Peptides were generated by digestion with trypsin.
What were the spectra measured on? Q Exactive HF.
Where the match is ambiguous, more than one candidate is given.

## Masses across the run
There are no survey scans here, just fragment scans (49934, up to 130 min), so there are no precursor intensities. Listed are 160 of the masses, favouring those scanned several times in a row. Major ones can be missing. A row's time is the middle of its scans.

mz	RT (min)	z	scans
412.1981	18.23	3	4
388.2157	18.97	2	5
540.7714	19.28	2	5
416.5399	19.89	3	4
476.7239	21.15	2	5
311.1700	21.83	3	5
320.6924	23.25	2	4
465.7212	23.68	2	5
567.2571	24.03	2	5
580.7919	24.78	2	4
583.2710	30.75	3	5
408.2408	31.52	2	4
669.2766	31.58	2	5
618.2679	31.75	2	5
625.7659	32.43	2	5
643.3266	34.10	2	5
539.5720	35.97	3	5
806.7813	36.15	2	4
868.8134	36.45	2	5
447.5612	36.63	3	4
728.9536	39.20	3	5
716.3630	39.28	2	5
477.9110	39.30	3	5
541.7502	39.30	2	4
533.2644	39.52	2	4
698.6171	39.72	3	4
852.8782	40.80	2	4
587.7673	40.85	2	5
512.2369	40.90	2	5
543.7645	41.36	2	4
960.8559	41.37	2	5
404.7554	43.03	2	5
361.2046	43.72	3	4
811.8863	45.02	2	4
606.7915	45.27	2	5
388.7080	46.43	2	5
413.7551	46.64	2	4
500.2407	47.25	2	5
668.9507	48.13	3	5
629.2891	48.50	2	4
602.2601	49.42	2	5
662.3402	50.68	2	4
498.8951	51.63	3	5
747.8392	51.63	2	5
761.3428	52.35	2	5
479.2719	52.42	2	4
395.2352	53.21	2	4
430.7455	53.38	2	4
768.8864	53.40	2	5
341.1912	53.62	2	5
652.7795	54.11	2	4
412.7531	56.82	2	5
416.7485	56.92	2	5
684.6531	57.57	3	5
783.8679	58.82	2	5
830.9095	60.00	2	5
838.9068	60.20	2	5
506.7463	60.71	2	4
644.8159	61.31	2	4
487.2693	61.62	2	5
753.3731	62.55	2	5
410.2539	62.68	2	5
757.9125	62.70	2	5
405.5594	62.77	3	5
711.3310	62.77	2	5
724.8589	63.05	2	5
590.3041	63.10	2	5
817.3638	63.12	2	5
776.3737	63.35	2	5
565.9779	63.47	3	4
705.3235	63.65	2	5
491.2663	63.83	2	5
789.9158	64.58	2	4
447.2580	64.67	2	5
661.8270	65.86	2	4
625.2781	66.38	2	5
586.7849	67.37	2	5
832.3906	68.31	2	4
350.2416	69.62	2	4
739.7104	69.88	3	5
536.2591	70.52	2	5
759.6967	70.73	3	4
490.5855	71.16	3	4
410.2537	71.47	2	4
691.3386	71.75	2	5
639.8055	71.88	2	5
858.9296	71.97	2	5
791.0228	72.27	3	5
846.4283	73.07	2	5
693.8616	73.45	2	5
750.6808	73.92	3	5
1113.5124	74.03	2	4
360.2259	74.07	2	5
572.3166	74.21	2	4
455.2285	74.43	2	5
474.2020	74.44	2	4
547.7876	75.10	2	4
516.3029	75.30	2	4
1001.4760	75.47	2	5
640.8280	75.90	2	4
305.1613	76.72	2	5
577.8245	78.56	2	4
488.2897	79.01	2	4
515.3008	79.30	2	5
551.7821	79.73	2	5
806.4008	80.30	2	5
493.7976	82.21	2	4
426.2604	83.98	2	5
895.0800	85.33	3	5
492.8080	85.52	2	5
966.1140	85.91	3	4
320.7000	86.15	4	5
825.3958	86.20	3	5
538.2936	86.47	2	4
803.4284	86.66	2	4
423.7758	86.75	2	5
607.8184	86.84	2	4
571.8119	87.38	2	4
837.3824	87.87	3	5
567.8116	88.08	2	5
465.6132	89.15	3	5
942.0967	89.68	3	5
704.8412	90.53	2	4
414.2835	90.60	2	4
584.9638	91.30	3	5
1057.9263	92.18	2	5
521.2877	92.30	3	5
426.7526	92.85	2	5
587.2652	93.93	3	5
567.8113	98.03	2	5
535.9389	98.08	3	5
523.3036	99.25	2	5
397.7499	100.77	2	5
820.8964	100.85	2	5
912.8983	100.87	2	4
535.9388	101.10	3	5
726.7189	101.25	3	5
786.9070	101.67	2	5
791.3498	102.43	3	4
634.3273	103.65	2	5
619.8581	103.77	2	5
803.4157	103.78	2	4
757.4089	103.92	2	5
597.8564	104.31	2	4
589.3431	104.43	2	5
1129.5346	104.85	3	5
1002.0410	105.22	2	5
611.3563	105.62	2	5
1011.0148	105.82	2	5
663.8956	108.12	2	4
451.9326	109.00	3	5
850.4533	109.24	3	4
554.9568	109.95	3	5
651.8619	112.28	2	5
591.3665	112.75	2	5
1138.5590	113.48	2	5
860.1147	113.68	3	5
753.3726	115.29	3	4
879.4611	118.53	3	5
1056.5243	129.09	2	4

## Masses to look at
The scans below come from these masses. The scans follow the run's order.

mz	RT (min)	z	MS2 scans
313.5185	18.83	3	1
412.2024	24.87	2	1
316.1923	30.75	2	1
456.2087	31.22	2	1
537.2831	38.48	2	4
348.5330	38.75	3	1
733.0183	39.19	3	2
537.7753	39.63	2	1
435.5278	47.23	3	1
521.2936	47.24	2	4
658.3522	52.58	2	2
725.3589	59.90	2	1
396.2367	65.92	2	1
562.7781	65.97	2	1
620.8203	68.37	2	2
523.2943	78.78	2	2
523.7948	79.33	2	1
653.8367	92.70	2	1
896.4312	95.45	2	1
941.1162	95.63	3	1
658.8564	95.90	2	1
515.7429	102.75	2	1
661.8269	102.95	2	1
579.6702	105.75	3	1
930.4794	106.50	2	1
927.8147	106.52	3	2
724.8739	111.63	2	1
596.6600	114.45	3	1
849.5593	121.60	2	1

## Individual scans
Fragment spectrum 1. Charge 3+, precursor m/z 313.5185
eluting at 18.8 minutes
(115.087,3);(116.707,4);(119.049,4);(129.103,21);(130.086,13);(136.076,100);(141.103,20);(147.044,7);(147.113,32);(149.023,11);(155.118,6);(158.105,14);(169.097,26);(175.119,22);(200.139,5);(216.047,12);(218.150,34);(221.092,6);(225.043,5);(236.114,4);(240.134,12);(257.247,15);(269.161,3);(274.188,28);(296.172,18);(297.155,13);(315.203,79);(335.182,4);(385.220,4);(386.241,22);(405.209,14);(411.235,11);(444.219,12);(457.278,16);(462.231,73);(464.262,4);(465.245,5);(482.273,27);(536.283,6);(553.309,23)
Peak assignments: 147.11 y1 +K, 218.15 y2 +A, 315.20 y3 +P, 158.11 y3++, 386.24 y4 +A, 457.28 y5 +A, 411.24 b4, 482.27 b5 +A, 553.31 b6 +A, 129.10 y1-H2O, 130.09 y1-NH3, 200.14 y2-H2O, 296.17 b3-H2O, 297.16 b3-NH3, 464.26 b5-H2O, 465.25 b5-NH3, 536.28 b6-NH3, 141.10 internal-AP-CO, 169.10 internal-AP, 240.13 internal-APA
Best match: KNAPAAAPAK
Confidence: 99%

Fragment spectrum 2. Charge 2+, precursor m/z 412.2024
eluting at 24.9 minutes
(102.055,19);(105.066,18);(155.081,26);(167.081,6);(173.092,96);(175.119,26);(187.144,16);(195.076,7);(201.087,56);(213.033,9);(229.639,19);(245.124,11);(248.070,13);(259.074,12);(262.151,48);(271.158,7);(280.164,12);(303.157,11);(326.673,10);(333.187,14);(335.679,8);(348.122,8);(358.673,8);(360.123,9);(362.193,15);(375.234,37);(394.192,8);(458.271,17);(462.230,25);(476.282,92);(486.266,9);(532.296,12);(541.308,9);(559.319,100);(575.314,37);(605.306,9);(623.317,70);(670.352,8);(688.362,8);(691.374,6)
Peak assignments: 175.12 y1 +R, 262.15 y2 +S, 375.23 y3 +L, 476.28 y4 +T, 623.32 y5 +M(+15.99), 201.09 b2 +AE, 348.12 b3 +M(+15.99), 245.12 y2-NH3, 458.27 y4-H2O, 229.64 y4-H2O++, 559.32 y5-CH4SO, 605.31 y5-H2O, 303.16 y5-H2O++, 688.36 y6-CH4SO, 173.09 a2, 102.06 E immonium
Best match: AEM(+15.99)TLSR
Confidence: 99%

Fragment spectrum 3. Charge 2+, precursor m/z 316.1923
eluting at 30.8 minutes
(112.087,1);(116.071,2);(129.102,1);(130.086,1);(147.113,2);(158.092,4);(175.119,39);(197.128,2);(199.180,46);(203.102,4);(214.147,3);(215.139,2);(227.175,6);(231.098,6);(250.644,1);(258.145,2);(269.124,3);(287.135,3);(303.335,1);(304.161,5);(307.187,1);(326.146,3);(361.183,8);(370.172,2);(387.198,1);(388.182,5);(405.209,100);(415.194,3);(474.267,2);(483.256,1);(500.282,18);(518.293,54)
Peak assignments: 147.11 y1 +K, 405.21 y5, 518.29 y6 +I, 227.18 b2 +LI, 129.10 y1-H2O, 130.09 y1-NH3, 387.20 y5-H2O, 388.18 y5-NH3, 500.28 y6-H2O, 250.64 y6-H2O++, 199.18 a2, 307.19 prec-H2O++
Best match: LIGGGSK
Confidence: 25%
Competing matches: ILGGGSK 25%; LLGGGSK 25%
These differ only by I and L, which have the same mass.

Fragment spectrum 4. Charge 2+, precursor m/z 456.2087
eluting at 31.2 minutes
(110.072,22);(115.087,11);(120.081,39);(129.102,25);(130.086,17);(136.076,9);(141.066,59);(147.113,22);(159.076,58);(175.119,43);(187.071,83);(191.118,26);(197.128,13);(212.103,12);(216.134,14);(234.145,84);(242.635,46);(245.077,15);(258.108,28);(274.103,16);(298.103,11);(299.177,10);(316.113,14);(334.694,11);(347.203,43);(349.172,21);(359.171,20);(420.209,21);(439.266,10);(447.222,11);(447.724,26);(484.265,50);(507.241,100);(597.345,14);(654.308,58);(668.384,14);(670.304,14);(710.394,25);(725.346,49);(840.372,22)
Peak assignments: 147.11 y1 +K, 234.15 y2 +S, 349.17 y3 +D, 420.21 y4 +A, 507.24 y5 +S, 654.31 y6 +F, 725.35 y7 +A, 840.37 y8 +D, 187.07 b2 +AD, 258.11 b3 +A, 129.10 y1-H2O, 130.09 y1-NH3, 216.13 y2-H2O, 159.08 a2, 274.10 internal-SAD, 120.08 F immonium
Best match: ADAFSADSK
Confidence: 99%

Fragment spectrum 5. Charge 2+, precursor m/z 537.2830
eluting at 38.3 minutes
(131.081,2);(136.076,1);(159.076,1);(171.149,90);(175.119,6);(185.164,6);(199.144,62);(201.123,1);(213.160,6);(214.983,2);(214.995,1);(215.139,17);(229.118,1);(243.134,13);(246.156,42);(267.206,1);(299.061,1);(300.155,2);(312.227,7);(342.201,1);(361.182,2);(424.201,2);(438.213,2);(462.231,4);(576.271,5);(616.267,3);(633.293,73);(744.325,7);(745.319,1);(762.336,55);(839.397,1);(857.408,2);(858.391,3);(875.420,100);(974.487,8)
Peak assignments: 175.12 y1 +R, 246.16 y2 +A, 361.18 y3 +D, 462.23 y4 +T, 576.27 y5 +N, 633.29 y6 +G, 762.34 y7 +E, 875.42 y8 +L, 438.21 y8++, 974.49 y9 +V, 199.14 b2 +VV, 312.23 b3 +L, 616.27 y6-NH3, 744.33 y7-H2O, 857.41 y8-H2O, 858.39 y8-NH3, 171.15 a2, 185.16 internal-VL-CO, 213.16 internal-VL, 215.14 internal-LE-CO, 243.13 internal-LE, 300.16 internal-LEG, 342.20 internal-VLE
Best match: VVLEGNTDAR
Confidence: 99%

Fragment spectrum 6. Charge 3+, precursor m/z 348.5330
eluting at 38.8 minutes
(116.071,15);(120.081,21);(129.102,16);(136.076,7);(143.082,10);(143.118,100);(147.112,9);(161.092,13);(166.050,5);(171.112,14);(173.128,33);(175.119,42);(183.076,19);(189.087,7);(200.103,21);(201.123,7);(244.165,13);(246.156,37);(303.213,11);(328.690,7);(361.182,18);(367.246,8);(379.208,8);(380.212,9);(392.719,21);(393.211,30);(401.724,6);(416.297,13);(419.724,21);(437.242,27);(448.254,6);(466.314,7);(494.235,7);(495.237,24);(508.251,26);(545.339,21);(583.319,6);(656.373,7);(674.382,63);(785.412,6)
Peak assignments: 175.12 y1 +R, 303.21 y2 +K, 416.30 y3 +L, 545.34 y4 +E, 674.38 y5 +E, 401.72 y6++ +Q, 437.24 y7++ +A, 171.11 b2 +GL, 656.37 y5-H2O, 328.69 y5-H2O++, 785.41 y6-NH3, 392.72 y6-H2O++, 393.21 y6-NH3++, 143.12 a2, 200.10 internal-AQ
Best match: GLAQEELKR
Confidence: 99%

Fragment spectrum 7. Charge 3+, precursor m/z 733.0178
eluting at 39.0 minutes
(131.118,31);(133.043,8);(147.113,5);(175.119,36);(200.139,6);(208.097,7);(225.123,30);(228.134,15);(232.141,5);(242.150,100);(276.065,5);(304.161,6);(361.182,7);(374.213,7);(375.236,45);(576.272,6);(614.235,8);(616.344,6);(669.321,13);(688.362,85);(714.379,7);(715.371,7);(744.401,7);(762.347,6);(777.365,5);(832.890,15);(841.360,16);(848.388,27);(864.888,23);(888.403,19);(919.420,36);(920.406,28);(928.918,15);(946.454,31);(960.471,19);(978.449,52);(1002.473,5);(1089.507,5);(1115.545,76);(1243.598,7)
Peak assignments: 175.12 y1 +R, 232.14 y2 +G, 361.18 y3 +E, 576.27 y5 +TN, 848.39 y8 +SNA, 919.42 y9 +A, 1115.55 y11 +PV, 1243.60 y12 +Q, 864.89 y17++, 928.92 y18++ +Q, 978.45 y19++ +V, 242.15 b2 +IQ, 832.89 y17-CH4SO++, 920.41 y18-NH3++, 946.45 y19-CH4SO++, 225.12 b2-NH3, 200.14 internal-QV-CO, 228.13 internal-QV
Best match: IQVQGM(+15.99)GSHQPVASNATNEGR
Confidence: 99%

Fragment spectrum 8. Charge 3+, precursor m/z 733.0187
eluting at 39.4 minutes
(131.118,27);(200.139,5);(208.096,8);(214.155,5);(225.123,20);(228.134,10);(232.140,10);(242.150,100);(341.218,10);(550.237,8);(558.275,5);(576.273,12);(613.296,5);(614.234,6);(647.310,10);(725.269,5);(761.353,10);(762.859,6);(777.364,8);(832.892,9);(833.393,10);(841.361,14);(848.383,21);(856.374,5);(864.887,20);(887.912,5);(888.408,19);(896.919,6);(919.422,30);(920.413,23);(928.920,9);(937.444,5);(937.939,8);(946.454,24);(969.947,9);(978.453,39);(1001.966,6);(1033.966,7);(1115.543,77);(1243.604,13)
The same precursor as scan 7 and at about the same time. Recurring here: scan 7's y5, y8, y9, y11, y12, y17++, y18++ and y19++.
Peak assignments: 232.14 y2 +GR, 576.27 y5 +TNE, 647.31 y6 +A, 761.35 y7 +N, 848.38 y8 +S, 919.42 y9 +A, 1115.54 y11 +PV, 558.28 y11++, 1243.60 y12 +Q, 762.86 y15++ +GSH, 864.89 y17++ +GM(+15.99), 928.92 y18++ +Q, 978.45 y19++ +V, 242.15 b2 +IQ, 341.22 b3 +V, 613.30 y12-H2O++, 832.89 y17-CH4SO++, 856.37 y17-NH3++, 896.92 y18-CH4SO++, 920.41 y18-NH3++, 946.45 y19-CH4SO++, 969.95 y19-NH3++, 1033.97 y20-NH3++, 225.12 b2-NH3, 214.16 a2, 200.14 internal-QV-CO, 228.13 internal-QV, 833.39 y17-CH4SO++ 13C
Best match: IQVQGM(+15.99)GSHQPVASNATNEGR
Confidence: 99%

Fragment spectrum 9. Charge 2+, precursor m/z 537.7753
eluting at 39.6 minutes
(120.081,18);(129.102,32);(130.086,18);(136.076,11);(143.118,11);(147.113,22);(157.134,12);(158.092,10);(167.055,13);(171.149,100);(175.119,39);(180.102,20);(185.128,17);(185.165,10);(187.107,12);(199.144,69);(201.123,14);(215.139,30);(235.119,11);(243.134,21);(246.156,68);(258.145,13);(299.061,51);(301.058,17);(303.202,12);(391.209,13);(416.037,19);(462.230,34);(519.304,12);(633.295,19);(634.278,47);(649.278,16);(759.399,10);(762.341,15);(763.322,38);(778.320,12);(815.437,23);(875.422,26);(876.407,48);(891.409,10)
Relative to scan 5, the neutral mass is about 0.98 Da heavier. Recurring here: that scan's b2, y1, y2 and y4. Shifted by that mass: that scan's y6 to 634.28, y7 to 763.32, y8 to 876.41.
Peak assignments: 175.12 y1 +R, 246.16 y2 +A, 462.23 y4 +TD, 634.28 y6 +GN(+0.98), 763.32 y7 +E, 876.41 y8 +L, 199.14 b2 +VV, 158.09 y1-NH3, 171.15 a2, 215.14 internal-LE-CO, 243.13 internal-LE
Best match: VVLEGN(+0.98)TDAR
Confidence: 98%

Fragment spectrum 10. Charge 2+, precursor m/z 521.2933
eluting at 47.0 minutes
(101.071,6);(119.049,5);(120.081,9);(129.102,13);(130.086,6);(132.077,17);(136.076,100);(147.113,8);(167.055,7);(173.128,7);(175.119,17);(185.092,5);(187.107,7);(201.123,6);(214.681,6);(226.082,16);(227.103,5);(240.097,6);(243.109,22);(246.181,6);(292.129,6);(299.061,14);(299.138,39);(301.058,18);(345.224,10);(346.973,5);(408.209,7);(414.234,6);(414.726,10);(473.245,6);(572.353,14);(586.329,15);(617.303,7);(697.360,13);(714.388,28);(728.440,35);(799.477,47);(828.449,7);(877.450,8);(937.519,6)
Peak assignments: 175.12 y1 +R, 345.22 y3 +GI, 572.35 y5 +QV, 728.44 y7 +GV, 799.48 y8 +A, 243.11 b2 +NQ, 697.36 b7, 226.08 b2-NH3, 101.07 Q immonium
Best match: NQAGVQVGIR
Confidence: 99%

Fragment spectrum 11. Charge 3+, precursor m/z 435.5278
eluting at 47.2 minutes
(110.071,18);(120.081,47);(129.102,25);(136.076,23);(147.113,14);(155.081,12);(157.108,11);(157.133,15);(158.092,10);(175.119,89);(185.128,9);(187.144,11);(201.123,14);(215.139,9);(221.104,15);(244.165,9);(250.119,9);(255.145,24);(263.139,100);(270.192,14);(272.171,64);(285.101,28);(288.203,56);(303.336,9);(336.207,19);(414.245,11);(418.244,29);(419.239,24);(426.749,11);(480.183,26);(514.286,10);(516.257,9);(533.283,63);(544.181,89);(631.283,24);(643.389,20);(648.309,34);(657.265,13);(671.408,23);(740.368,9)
Peak assignments: 175.12 y1 +R, 272.17 y2 +P, 419.24 y3 +F, 533.28 y4 +N, 648.31 y5 +D, 285.10 b2 +HM(+15.99), 544.18 b5 +SGD, 657.27 b6 +I, 157.11 y1-H2O, 158.09 y1-NH3, 255.15 y2-NH3, 516.26 y4-NH3, 631.28 y5-NH3, 221.10 b2-CH4SO, 480.18 b5-CH4SO, 110.07 H immonium, 120.08 F immonium
Best match: HM(+15.99)SGDIDNFPR
Confidence: 99%

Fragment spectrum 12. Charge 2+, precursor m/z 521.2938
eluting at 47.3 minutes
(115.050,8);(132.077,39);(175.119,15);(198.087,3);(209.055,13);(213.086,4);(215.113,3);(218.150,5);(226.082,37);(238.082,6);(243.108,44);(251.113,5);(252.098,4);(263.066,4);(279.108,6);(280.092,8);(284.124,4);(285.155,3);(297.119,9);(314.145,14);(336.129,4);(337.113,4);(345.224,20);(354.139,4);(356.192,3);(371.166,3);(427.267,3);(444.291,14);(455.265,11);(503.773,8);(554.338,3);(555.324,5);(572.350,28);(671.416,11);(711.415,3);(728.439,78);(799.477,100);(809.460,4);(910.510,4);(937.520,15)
The same precursor as scan 10 and at about the same time. The peaks in common include that scan's b2, y1, y3, y5, y7 and y8.
Peak assignments: 175.12 y1 +R, 345.22 y3 +GI, 444.29 y4 +V, 572.35 y5 +Q, 671.42 y6 +V, 728.44 y7 +G, 799.48 y8 +A, 243.11 b2 +NQ, 314.15 b3 +A, 371.17 b4 +G, 427.27 y4-NH3, 555.32 y5-NH3, 711.42 y7-NH3, 910.51 y9-NH3, 226.08 b2-NH3, 297.12 b3-NH3, 354.14 b4-NH3, 215.11 a2, 285.16 internal-GVQ, 356.19 internal-QAGV
Best match: NQAGVQVGIR
Confidence: 99%

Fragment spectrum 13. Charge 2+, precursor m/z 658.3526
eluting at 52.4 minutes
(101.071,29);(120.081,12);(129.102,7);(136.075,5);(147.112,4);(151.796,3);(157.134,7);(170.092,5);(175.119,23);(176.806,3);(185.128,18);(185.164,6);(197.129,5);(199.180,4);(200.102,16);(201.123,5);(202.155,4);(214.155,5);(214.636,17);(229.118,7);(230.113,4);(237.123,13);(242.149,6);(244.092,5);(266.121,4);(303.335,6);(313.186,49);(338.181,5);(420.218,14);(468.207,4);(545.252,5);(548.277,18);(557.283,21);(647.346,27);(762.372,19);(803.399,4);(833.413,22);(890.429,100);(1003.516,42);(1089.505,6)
Peak assignments: 175.12 y1 +R, 420.22 y4 +ASS, 548.28 y5 +Q, 647.35 y6 +V, 762.37 y7 +D, 833.41 y8 +A, 890.43 y9 +G, 1003.52 y10 +L, 185.13 b2 +LA, 313.19 b3 +Q, 557.28 y11-H2O++, 157.13 a2, 200.10 internal-AQ, 214.16 internal-QL-CO, 242.15 internal-QL, 244.09 internal-GAD, 101.07 Q immonium
Best match: LAQLGADVQASSR
Confidence: 99%

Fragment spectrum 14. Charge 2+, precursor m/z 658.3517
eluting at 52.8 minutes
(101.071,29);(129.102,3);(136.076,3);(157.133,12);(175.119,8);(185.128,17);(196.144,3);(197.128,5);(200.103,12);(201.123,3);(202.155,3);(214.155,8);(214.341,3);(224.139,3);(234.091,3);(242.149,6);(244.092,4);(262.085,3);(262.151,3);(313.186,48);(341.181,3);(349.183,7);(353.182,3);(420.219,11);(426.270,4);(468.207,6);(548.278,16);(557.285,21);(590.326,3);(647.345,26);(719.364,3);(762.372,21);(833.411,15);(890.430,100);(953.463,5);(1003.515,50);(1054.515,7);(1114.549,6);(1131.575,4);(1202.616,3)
Same precursor as scan 13 and at about the same time. The peaks in common include that scan's y1, y4, y5, y6, y7, y8, y9 and y10.
Peak assignments: 175.12 y1 +R, 262.15 y2 +S, 349.18 y3 +S, 420.22 y4 +A, 548.28 y5 +Q, 647.35 y6 +V, 762.37 y7 +D, 833.41 y8 +A, 890.43 y9 +G, 1003.52 y10 +L, 1131.58 y11 +Q, 1202.62 y12 +A, 185.13 b2 +LA, 313.19 b3 +Q, 426.27 b4 +L, 1114.55 y11-NH3, 557.29 y11-H2O++, 157.13 a2, 200.10 internal-AQ, 214.16 internal-QL-CO, 242.15 internal-QL, 244.09 internal-GAD, 101.07 Q immonium
Best match: LAQLGADVQASSR
Confidence: 99%

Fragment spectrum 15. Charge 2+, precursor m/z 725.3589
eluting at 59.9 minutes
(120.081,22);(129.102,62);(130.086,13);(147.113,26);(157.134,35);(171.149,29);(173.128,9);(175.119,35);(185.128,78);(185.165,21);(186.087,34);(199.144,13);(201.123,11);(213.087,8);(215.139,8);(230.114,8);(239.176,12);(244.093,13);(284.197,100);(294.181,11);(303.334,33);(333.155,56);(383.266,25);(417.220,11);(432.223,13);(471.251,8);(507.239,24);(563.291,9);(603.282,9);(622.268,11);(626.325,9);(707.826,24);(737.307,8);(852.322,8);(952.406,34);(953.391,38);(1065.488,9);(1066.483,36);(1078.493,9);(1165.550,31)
Peak assignments: -
Best match: unknown

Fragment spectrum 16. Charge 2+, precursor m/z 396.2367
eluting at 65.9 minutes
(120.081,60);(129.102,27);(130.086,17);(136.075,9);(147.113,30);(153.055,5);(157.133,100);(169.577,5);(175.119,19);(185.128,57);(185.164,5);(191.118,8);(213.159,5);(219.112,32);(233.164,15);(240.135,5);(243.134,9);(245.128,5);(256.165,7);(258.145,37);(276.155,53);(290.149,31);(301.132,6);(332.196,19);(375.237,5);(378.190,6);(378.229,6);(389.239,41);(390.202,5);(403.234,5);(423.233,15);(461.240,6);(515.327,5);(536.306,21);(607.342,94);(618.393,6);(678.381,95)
Peak assignments: 147.11 y1 +K, 276.16 y2 +E, 389.24 y3 +L, 536.31 y4 +F, 607.34 y5 +A, 678.38 y6 +A, 185.13 b2 +LA, 256.17 b3 +A, 403.23 b4 +F, 129.10 y1-H2O, 130.09 y1-NH3, 258.15 y2-H2O, 157.13 a2, 375.24 a4, 191.12 internal-AF-CO, 219.11 internal-AF, 243.13 internal-LE, 290.15 internal-AAF, 332.20 internal-AFL, 390.20 internal-FLE, 461.24 internal-AFLE, 120.08 F immonium
Best match: LAAFLEK
Confidence: 98%

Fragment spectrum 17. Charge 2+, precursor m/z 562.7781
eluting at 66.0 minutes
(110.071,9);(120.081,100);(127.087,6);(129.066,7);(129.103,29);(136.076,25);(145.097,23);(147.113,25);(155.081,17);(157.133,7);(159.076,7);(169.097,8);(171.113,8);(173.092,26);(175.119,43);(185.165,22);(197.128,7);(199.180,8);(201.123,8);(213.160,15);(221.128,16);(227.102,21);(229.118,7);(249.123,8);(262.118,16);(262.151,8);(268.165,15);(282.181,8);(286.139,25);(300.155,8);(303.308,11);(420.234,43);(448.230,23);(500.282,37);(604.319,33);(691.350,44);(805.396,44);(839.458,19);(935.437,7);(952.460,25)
Peak assignments: 175.12 y1 +R, 262.15 y2 +S, 448.23 y3 +W, 604.32 y5 +GV, 691.35 y6 +S, 805.40 y7 +N, 952.46 y8 +F, 173.09 b2 +AT, 935.44 y8-NH3, 155.08 b2-H2O, 145.10 a2, 221.13 internal-TF-CO, 249.12 internal-TF, 262.12 internal-FN, 120.08 F immonium
Best match: ATFNSGVWSR
Confidence: 99%

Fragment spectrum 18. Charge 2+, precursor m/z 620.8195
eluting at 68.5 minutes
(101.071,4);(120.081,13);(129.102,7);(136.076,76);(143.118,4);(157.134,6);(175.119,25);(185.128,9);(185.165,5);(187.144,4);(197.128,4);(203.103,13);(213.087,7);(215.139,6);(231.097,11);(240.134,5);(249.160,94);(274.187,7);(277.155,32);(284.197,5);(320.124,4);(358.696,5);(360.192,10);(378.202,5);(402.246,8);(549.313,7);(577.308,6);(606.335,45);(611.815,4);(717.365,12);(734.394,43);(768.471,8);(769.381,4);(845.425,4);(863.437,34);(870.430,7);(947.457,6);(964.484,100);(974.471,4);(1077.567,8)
Peak assignments: 175.12 y1 +R, 274.19 y2 +V, 402.25 y3 +Q, 549.31 y4 +F, 606.34 y5 +G, 734.39 y6 +Q, 863.44 y7 +E, 964.48 y8 +T, 1077.57 y9 +L, 277.16 b2 +YL, 378.20 b3 +T, 717.37 y6-NH3, 845.43 y7-H2O, 947.46 y8-NH3, 360.19 b3-H2O, 249.16 a2, 611.82 prec-H2O++, 187.14 internal-LT-CO, 197.13 internal-LT-H2O, 203.10 internal-TE-CO, 213.09 internal-TE-H2O, 215.14 internal-LT, 231.10 internal-TE, 101.07 Q immonium, 120.08 F immonium, 136.08 Y immonium
Best match: YLTEQGFQVR
Confidence: 99%

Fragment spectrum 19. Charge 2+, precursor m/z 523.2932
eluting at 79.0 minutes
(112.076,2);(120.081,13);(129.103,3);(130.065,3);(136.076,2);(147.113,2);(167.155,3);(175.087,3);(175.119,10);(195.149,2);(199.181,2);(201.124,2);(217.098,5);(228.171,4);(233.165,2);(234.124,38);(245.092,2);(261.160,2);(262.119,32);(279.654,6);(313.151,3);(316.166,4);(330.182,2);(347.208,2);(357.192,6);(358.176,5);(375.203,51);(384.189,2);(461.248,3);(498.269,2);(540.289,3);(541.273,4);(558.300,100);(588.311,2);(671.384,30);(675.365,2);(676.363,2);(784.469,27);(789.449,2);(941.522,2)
Peak assignments: 175.12 y1 +R, 461.25 y5, 558.30 y6 +P, 279.65 y6++, 671.38 y7 +I, 784.47 y8 +L, 262.12 b2 +NF, 375.20 b3 +L, 540.29 y6-H2O, 541.27 y6-NH3, 245.09 b2-NH3, 357.19 b3-H2O, 358.18 b3-NH3, 234.12 a2, 347.21 a3, 233.17 internal-FL-CO, 261.16 internal-FL, 313.15 internal-PSGA, 384.19 internal-PSGAA, 120.08 F immonium
Best match: NFLIPSGAAR
Confidence: 99%

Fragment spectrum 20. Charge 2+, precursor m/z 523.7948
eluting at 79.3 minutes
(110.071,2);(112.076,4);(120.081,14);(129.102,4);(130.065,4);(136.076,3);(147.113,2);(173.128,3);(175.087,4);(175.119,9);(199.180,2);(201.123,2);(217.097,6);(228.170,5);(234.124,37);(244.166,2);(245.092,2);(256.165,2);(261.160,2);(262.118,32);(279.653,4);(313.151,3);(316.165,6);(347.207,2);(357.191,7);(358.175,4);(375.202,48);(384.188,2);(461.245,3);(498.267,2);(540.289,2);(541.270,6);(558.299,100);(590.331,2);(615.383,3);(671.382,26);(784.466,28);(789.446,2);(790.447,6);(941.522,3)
Peak assignments: 175.12 y1 +R, 461.25 y5, 558.30 y6 +P, 279.65 y6++, 671.38 y7 +I, 784.47 y8 +L, 262.12 b2 +NF, 375.20 b3 +L, 540.29 y6-H2O, 541.27 y6-NH3, 245.09 b2-NH3, 357.19 b3-H2O, 358.18 b3-NH3, 234.12 a2, 347.21 a3, 261.16 internal-FL, 313.15 internal-PSGA, 384.19 internal-PSGAA, 120.08 F immonium
Best match: NFLIPSGAAR isolated at M+1
Confidence: 99%

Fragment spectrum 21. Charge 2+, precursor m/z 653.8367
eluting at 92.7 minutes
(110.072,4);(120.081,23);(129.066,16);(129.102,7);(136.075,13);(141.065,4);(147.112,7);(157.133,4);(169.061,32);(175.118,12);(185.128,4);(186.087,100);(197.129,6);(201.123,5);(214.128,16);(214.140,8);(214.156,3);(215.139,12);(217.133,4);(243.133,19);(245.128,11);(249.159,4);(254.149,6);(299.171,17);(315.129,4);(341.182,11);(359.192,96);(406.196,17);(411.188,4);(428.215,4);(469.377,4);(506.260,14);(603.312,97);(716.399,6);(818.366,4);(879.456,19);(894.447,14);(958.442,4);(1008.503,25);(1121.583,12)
Peak assignments: 147.11 y1 +K, 359.19 y3 +PD, 506.26 y4 +F, 603.31 y5 +P, 716.40 y6 +I, 879.46 y7 +Y, 1008.50 y8 +E, 1121.58 y9 +I, 186.09 b2 +GQ, 299.17 b3 +I, 428.22 b4 +E, 129.10 y1-H2O, 341.18 y3-H2O, 169.06 b2-NH3, 411.19 b4-NH3, 215.14 internal-IE-CO, 217.13 internal-PF-CO, 243.13 internal-IE, 245.13 internal-PF, 406.20 internal-IEY, 120.08 F immonium, 136.08 Y immonium
Best match: GQIEYIPFPDK
Confidence: 99%

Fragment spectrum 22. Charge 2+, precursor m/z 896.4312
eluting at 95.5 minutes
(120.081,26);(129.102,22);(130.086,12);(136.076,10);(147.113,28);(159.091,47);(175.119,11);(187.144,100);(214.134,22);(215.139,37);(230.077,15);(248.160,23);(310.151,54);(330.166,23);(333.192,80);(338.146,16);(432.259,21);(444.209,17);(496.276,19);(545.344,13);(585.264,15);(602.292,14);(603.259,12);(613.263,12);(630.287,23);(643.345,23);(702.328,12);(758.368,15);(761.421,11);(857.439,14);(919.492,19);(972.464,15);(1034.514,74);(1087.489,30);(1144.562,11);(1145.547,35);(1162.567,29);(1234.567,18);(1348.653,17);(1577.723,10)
Peak assignments: 147.11 y1 +K, 333.19 y2 +W, 432.26 y3 +V, 545.34 y4 +L, 761.42 y6 +SE, 919.49 y8 +GT, 1034.51 y9 +N(+0.98), 1162.57 y10 +Q, 1348.65 y11 +W, 1577.72 y13 +DN, 215.14 b2 +TI, 330.17 b3 +D, 444.21 b4 +N, 630.29 b5 +W, 129.10 y1-H2O, 130.09 y1-NH3, 1144.56 y10-H2O, 1145.55 y10-NH3, 613.26 b5-NH3, 187.14 a2, 602.29 a5, 230.08 internal-DN, 159.09 W immonium
Best match: TIDNWQN(+0.98)GTSELVWK
Confidence: 99%

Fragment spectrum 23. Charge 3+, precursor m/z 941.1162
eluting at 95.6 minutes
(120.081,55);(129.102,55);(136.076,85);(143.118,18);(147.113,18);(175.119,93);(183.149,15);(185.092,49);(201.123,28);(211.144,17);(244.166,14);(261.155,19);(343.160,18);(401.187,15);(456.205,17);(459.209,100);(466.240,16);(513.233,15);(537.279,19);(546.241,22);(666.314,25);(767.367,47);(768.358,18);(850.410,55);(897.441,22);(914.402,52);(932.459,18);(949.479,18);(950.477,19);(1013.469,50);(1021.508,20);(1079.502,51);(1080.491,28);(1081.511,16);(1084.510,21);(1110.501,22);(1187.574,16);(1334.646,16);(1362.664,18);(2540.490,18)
Peak assignments: 175.12 y1 +R, 466.24 y3 +YQ, 537.28 y4 +A, 666.31 y5 +E, 767.37 y6 +T, 914.40 y7 +M(+15.99), 1013.47 y8 +V, 1084.51 y9 +A, 1110.50 b9, 1362.66 y13-CH4SO, 343.16 internal-VEN, 456.21 internal-QETP, 513.23 internal-PSVGDG, 120.08 F immonium, 136.08 Y immonium
Best match: YVVENFQETPSVGDGLAVM(+15.99)TEAYQR isolated at M+2
Confidence: 90%

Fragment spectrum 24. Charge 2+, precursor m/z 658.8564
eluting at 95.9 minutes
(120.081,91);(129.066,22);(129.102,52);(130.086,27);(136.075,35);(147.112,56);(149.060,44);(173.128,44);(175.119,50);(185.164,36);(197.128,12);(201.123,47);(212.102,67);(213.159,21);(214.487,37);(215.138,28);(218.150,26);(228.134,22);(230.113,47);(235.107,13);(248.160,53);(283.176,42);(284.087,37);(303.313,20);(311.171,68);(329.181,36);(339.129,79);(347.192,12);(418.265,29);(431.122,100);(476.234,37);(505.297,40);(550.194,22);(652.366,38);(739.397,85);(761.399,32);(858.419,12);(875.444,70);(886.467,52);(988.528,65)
Peak assignments: 147.11 y1 +K, 218.15 y2 +A, 347.19 y3 +E, 476.23 y4 +E, 761.40 y7 +TAI, 875.44 y8 +N, 988.53 y9 +I, 129.07 b2 +GA, 230.11 b3 +T, 329.18 b4 +V, 129.10 y1-H2O, 130.09 y1-NH3, 201.12 y2-NH3, 858.42 y8-NH3, 212.10 b3-H2O, 311.17 b4-H2O
Best match: GATVINTAIEEAK
Confidence: 99%

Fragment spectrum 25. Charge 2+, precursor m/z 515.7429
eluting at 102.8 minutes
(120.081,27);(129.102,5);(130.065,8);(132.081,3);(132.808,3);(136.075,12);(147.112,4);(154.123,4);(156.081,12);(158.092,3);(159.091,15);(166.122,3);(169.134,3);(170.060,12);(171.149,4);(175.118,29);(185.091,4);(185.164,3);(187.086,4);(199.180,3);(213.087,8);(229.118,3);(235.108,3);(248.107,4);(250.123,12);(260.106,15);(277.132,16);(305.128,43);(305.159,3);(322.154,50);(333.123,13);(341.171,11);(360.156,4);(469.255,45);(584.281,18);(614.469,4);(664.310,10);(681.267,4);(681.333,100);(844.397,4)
Peak assignments: 175.12 y1 +R, 469.26 y3 +FF, 584.28 y4 +D, 681.33 y5 +P, 341.17 y5++, 844.40 y6 +Y, 158.09 y1-NH3, 305.16 y2-NH3, 664.31 y5-NH3, 322.15 a2, 185.09 internal-PD-CO, 213.09 internal-PD, 360.16 internal-PDF, 120.08 F immonium, 136.08 Y immonium, 159.09 W immonium
Best match: WYPDFFR
Confidence: 99%

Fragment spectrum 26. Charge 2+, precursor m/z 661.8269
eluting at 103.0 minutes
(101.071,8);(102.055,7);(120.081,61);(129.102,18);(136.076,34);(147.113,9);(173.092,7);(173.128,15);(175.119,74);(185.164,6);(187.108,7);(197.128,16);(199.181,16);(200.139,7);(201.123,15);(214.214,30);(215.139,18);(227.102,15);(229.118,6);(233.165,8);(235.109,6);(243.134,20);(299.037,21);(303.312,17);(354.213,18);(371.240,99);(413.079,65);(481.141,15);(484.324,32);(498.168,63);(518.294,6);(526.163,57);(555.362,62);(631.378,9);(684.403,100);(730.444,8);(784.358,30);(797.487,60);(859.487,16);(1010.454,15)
Peak assignments: 175.12 y1 +R, 371.24 y3 +PV, 484.32 y4 +L, 555.36 y5 +A, 684.40 y6 +E, 797.49 y7 +L, 299.04 b2 +M(+15.99)C(+47.98), 413.08 b3 +N, 526.16 b4 +L, 354.21 y3-NH3, 498.17 a4, 197.13 internal-PV, 215.14 internal-LE-CO, 243.13 internal-LE, 102.06 E immonium
Best match: M(+15.99)C(+47.98)NLLEALPVR
Confidence: 90%

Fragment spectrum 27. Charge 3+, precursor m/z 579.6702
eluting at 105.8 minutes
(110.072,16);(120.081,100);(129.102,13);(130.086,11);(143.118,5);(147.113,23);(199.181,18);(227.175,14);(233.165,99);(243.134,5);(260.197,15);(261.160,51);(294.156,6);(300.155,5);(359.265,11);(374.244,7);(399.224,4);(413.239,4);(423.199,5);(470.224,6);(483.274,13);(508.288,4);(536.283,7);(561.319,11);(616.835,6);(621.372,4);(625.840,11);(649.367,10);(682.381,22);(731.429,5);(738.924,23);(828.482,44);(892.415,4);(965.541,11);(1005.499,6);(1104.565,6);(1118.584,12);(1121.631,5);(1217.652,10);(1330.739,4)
Peak assignments: 147.11 y1 +K, 260.20 y2 +L, 359.27 y3 +V, 731.43 y7, 828.48 y8 +P, 965.54 y9 +H, 483.27 y9++, 1121.63 y11 +GV, 561.32 y11++, 625.84 y12++ +E, 682.38 y13++ +L, 738.92 y14++ +L, 261.16 b2 +FL, 374.24 b3 +L, 129.10 y1-H2O, 130.09 y1-NH3, 616.84 y12-H2O++, 233.17 a2, 199.18 internal-LL-CO, 227.18 internal-LL, 243.13 internal-LE, 294.16 internal-GVH, 300.16 internal-LEG, 399.22 internal-LEGV, 413.24 internal-LLEG, 423.20 internal-EGVH, 470.22 internal-PSAVD, 110.07 H immonium, 120.08 F immonium
Best match: FLLLEGVHPSAVDVLK
Confidence: 99%

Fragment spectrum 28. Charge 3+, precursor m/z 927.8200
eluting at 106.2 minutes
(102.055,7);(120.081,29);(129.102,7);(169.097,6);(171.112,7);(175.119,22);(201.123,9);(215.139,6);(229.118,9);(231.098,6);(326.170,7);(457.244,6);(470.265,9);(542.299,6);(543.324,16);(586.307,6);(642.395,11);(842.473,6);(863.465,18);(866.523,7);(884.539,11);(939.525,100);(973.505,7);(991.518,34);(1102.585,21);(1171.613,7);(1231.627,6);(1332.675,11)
Peak assignments: 175.12 y1 +R, 543.32 y5, 642.40 y6 +V, 842.47 y8 +AE, 939.53 y9 +P, 470.27 y9++, 1102.59 y10 +Y, 1231.63 y11 +E, 1332.68 y12 +T, 229.12 b2 +EV, 863.47 b8, 991.52 b9 +Q, 973.51 b9-H2O, 1171.61 b11-H2O, 586.31 b11-H2O++, 102.06 a1, 201.12 a2, 169.10 internal-PA, 171.11 internal-VA, 215.14 internal-IT, 231.10 internal-TE, 120.08 F immonium
Best match: EVAEAHLIQPTFITEYPAEVSPLAR
Confidence: 90%

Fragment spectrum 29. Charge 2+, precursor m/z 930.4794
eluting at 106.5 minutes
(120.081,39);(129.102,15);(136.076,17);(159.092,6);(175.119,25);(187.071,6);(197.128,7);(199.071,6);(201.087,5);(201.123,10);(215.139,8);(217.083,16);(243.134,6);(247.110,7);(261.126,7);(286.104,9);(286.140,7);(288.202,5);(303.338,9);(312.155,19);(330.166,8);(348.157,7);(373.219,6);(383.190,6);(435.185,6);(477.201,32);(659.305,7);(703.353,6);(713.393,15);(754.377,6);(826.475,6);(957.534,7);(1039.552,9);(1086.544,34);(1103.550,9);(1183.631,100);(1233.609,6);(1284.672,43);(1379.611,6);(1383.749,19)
Peak assignments: 175.12 y1 +R, 373.22 y3 +TP, 957.53 y9, 1183.63 y11 +PE, 1284.67 y12 +T, 1383.75 y13 +V, 217.08 b2 +DT, 330.17 b3 +L, 477.20 b4 +M(+15.99), 199.07 b2-H2O, 312.16 b3-H2O, 659.31 b6-H2O, 197.13 internal-TL-H2O, 201.09 internal-EA, 201.12 internal-VT, 215.14 internal-TL, 243.13 internal-IE, 247.11 internal-M(+15.99)V, 261.13 internal-LM(+15.99), 348.16 internal-M(+15.99)VT
Best match: DTLM(+15.99)VTPEAIESAITPR
Confidence: 90%

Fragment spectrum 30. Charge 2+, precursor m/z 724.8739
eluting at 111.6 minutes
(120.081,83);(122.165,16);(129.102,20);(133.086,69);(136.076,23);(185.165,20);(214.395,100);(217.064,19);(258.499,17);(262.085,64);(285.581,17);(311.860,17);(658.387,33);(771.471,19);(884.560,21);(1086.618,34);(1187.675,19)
Peak assignments: 658.39 y5, 771.47 y6 +L, 884.56 y7 +L, 1086.62 y9 +SD, 1187.68 y10 +T, 262.09 b2 +M(+15.99)N
Best match: M(+15.99)NTSDLLEQLLR
Confidence: 90%

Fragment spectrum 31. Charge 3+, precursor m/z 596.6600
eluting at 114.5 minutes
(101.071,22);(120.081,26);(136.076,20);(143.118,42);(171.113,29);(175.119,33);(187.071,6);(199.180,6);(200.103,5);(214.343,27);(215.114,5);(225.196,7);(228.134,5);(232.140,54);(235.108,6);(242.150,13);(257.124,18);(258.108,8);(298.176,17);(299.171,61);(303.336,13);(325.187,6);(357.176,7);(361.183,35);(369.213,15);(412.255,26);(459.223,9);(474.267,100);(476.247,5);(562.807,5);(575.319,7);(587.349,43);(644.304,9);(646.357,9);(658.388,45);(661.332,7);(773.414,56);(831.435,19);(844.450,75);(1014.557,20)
Peak assignments: 175.12 y1 +R, 232.14 y2 +G, 361.18 y3 +E, 474.27 y4 +L, 587.35 y5 +I, 658.39 y6 +A, 773.41 y7 +D, 844.45 y8 +A, 1014.56 y10 +GI, 171.11 b2 +AV, 299.17 b3 +Q, 412.26 b4 +L, 575.32 b5 +Y, 646.36 b6 +A, 831.44 b8 +QG, 215.11 y2-NH3, 562.81 y11-H2O++, 143.12 a2, 187.07 internal-AD, 200.10 internal-AQ, 228.13 internal-VQ, 235.11 internal-YA, 242.15 internal-QL, 257.12 internal-AQG, 258.11 internal-ADA, 357.18 internal-GIAD, 476.25 internal-QLYA, 101.07 Q immonium, 136.08 Y immonium
Best match: AVQLYAQGIADAILEGR
Confidence: 99%

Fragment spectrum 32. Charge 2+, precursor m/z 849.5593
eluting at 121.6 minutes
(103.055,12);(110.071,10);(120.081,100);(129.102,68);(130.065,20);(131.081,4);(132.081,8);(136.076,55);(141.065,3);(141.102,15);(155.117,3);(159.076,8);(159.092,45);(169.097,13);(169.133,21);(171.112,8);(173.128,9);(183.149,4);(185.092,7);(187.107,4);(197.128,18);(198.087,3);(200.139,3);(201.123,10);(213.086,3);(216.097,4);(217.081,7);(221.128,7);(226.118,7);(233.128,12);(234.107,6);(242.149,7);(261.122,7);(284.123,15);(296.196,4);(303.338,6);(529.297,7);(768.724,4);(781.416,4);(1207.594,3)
Peak assignments: -
Best match: no reliable match

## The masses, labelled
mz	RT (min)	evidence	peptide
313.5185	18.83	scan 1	KNAPAAAPAK
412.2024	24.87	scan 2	AEM(+15.99)TLSR
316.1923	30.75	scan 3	LIGGGSK (only a guess)
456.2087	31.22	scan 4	ADAFSADSK
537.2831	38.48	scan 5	VVLEGNTDAR
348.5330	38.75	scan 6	GLAQEELKR
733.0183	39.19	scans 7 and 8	IQVQGM(+15.99)GSHQPVASNATNEGR
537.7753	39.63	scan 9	VVLEGN(+0.98)TDAR
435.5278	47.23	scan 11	HM(+15.99)SGDIDNFPR
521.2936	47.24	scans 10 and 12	NQAGVQVGIR
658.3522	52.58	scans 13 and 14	LAQLGADVQASSR
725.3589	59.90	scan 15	not assigned
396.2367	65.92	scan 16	LAAFLEK
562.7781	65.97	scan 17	ATFNSGVWSR
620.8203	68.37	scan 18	YLTEQGFQVR
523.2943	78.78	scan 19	NFLIPSGAAR
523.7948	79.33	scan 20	NFLIPSGAAR isolated at M+1
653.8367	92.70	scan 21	GQIEYIPFPDK
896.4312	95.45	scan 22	TIDNWQN(+0.98)GTSELVWK
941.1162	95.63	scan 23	YVVENFQETPSVGDGLAVM(+15.99)TEAYQR isolated at M+2
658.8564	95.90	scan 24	GATVINTAIEEAK
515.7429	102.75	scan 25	WYPDFFR
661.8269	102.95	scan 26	M(+15.99)C(+47.98)NLLEALPVR
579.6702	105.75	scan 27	FLLLEGVHPSAVDVLK
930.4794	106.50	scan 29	DTLM(+15.99)VTPEAIESAITPR
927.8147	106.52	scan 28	EVAEAHLIQPTFITEYPAEVSPLAR
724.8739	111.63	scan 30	M(+15.99)NTSDLLEQLLR
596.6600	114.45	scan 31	AVQLYAQGIADAILEGR
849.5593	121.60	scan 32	not assigned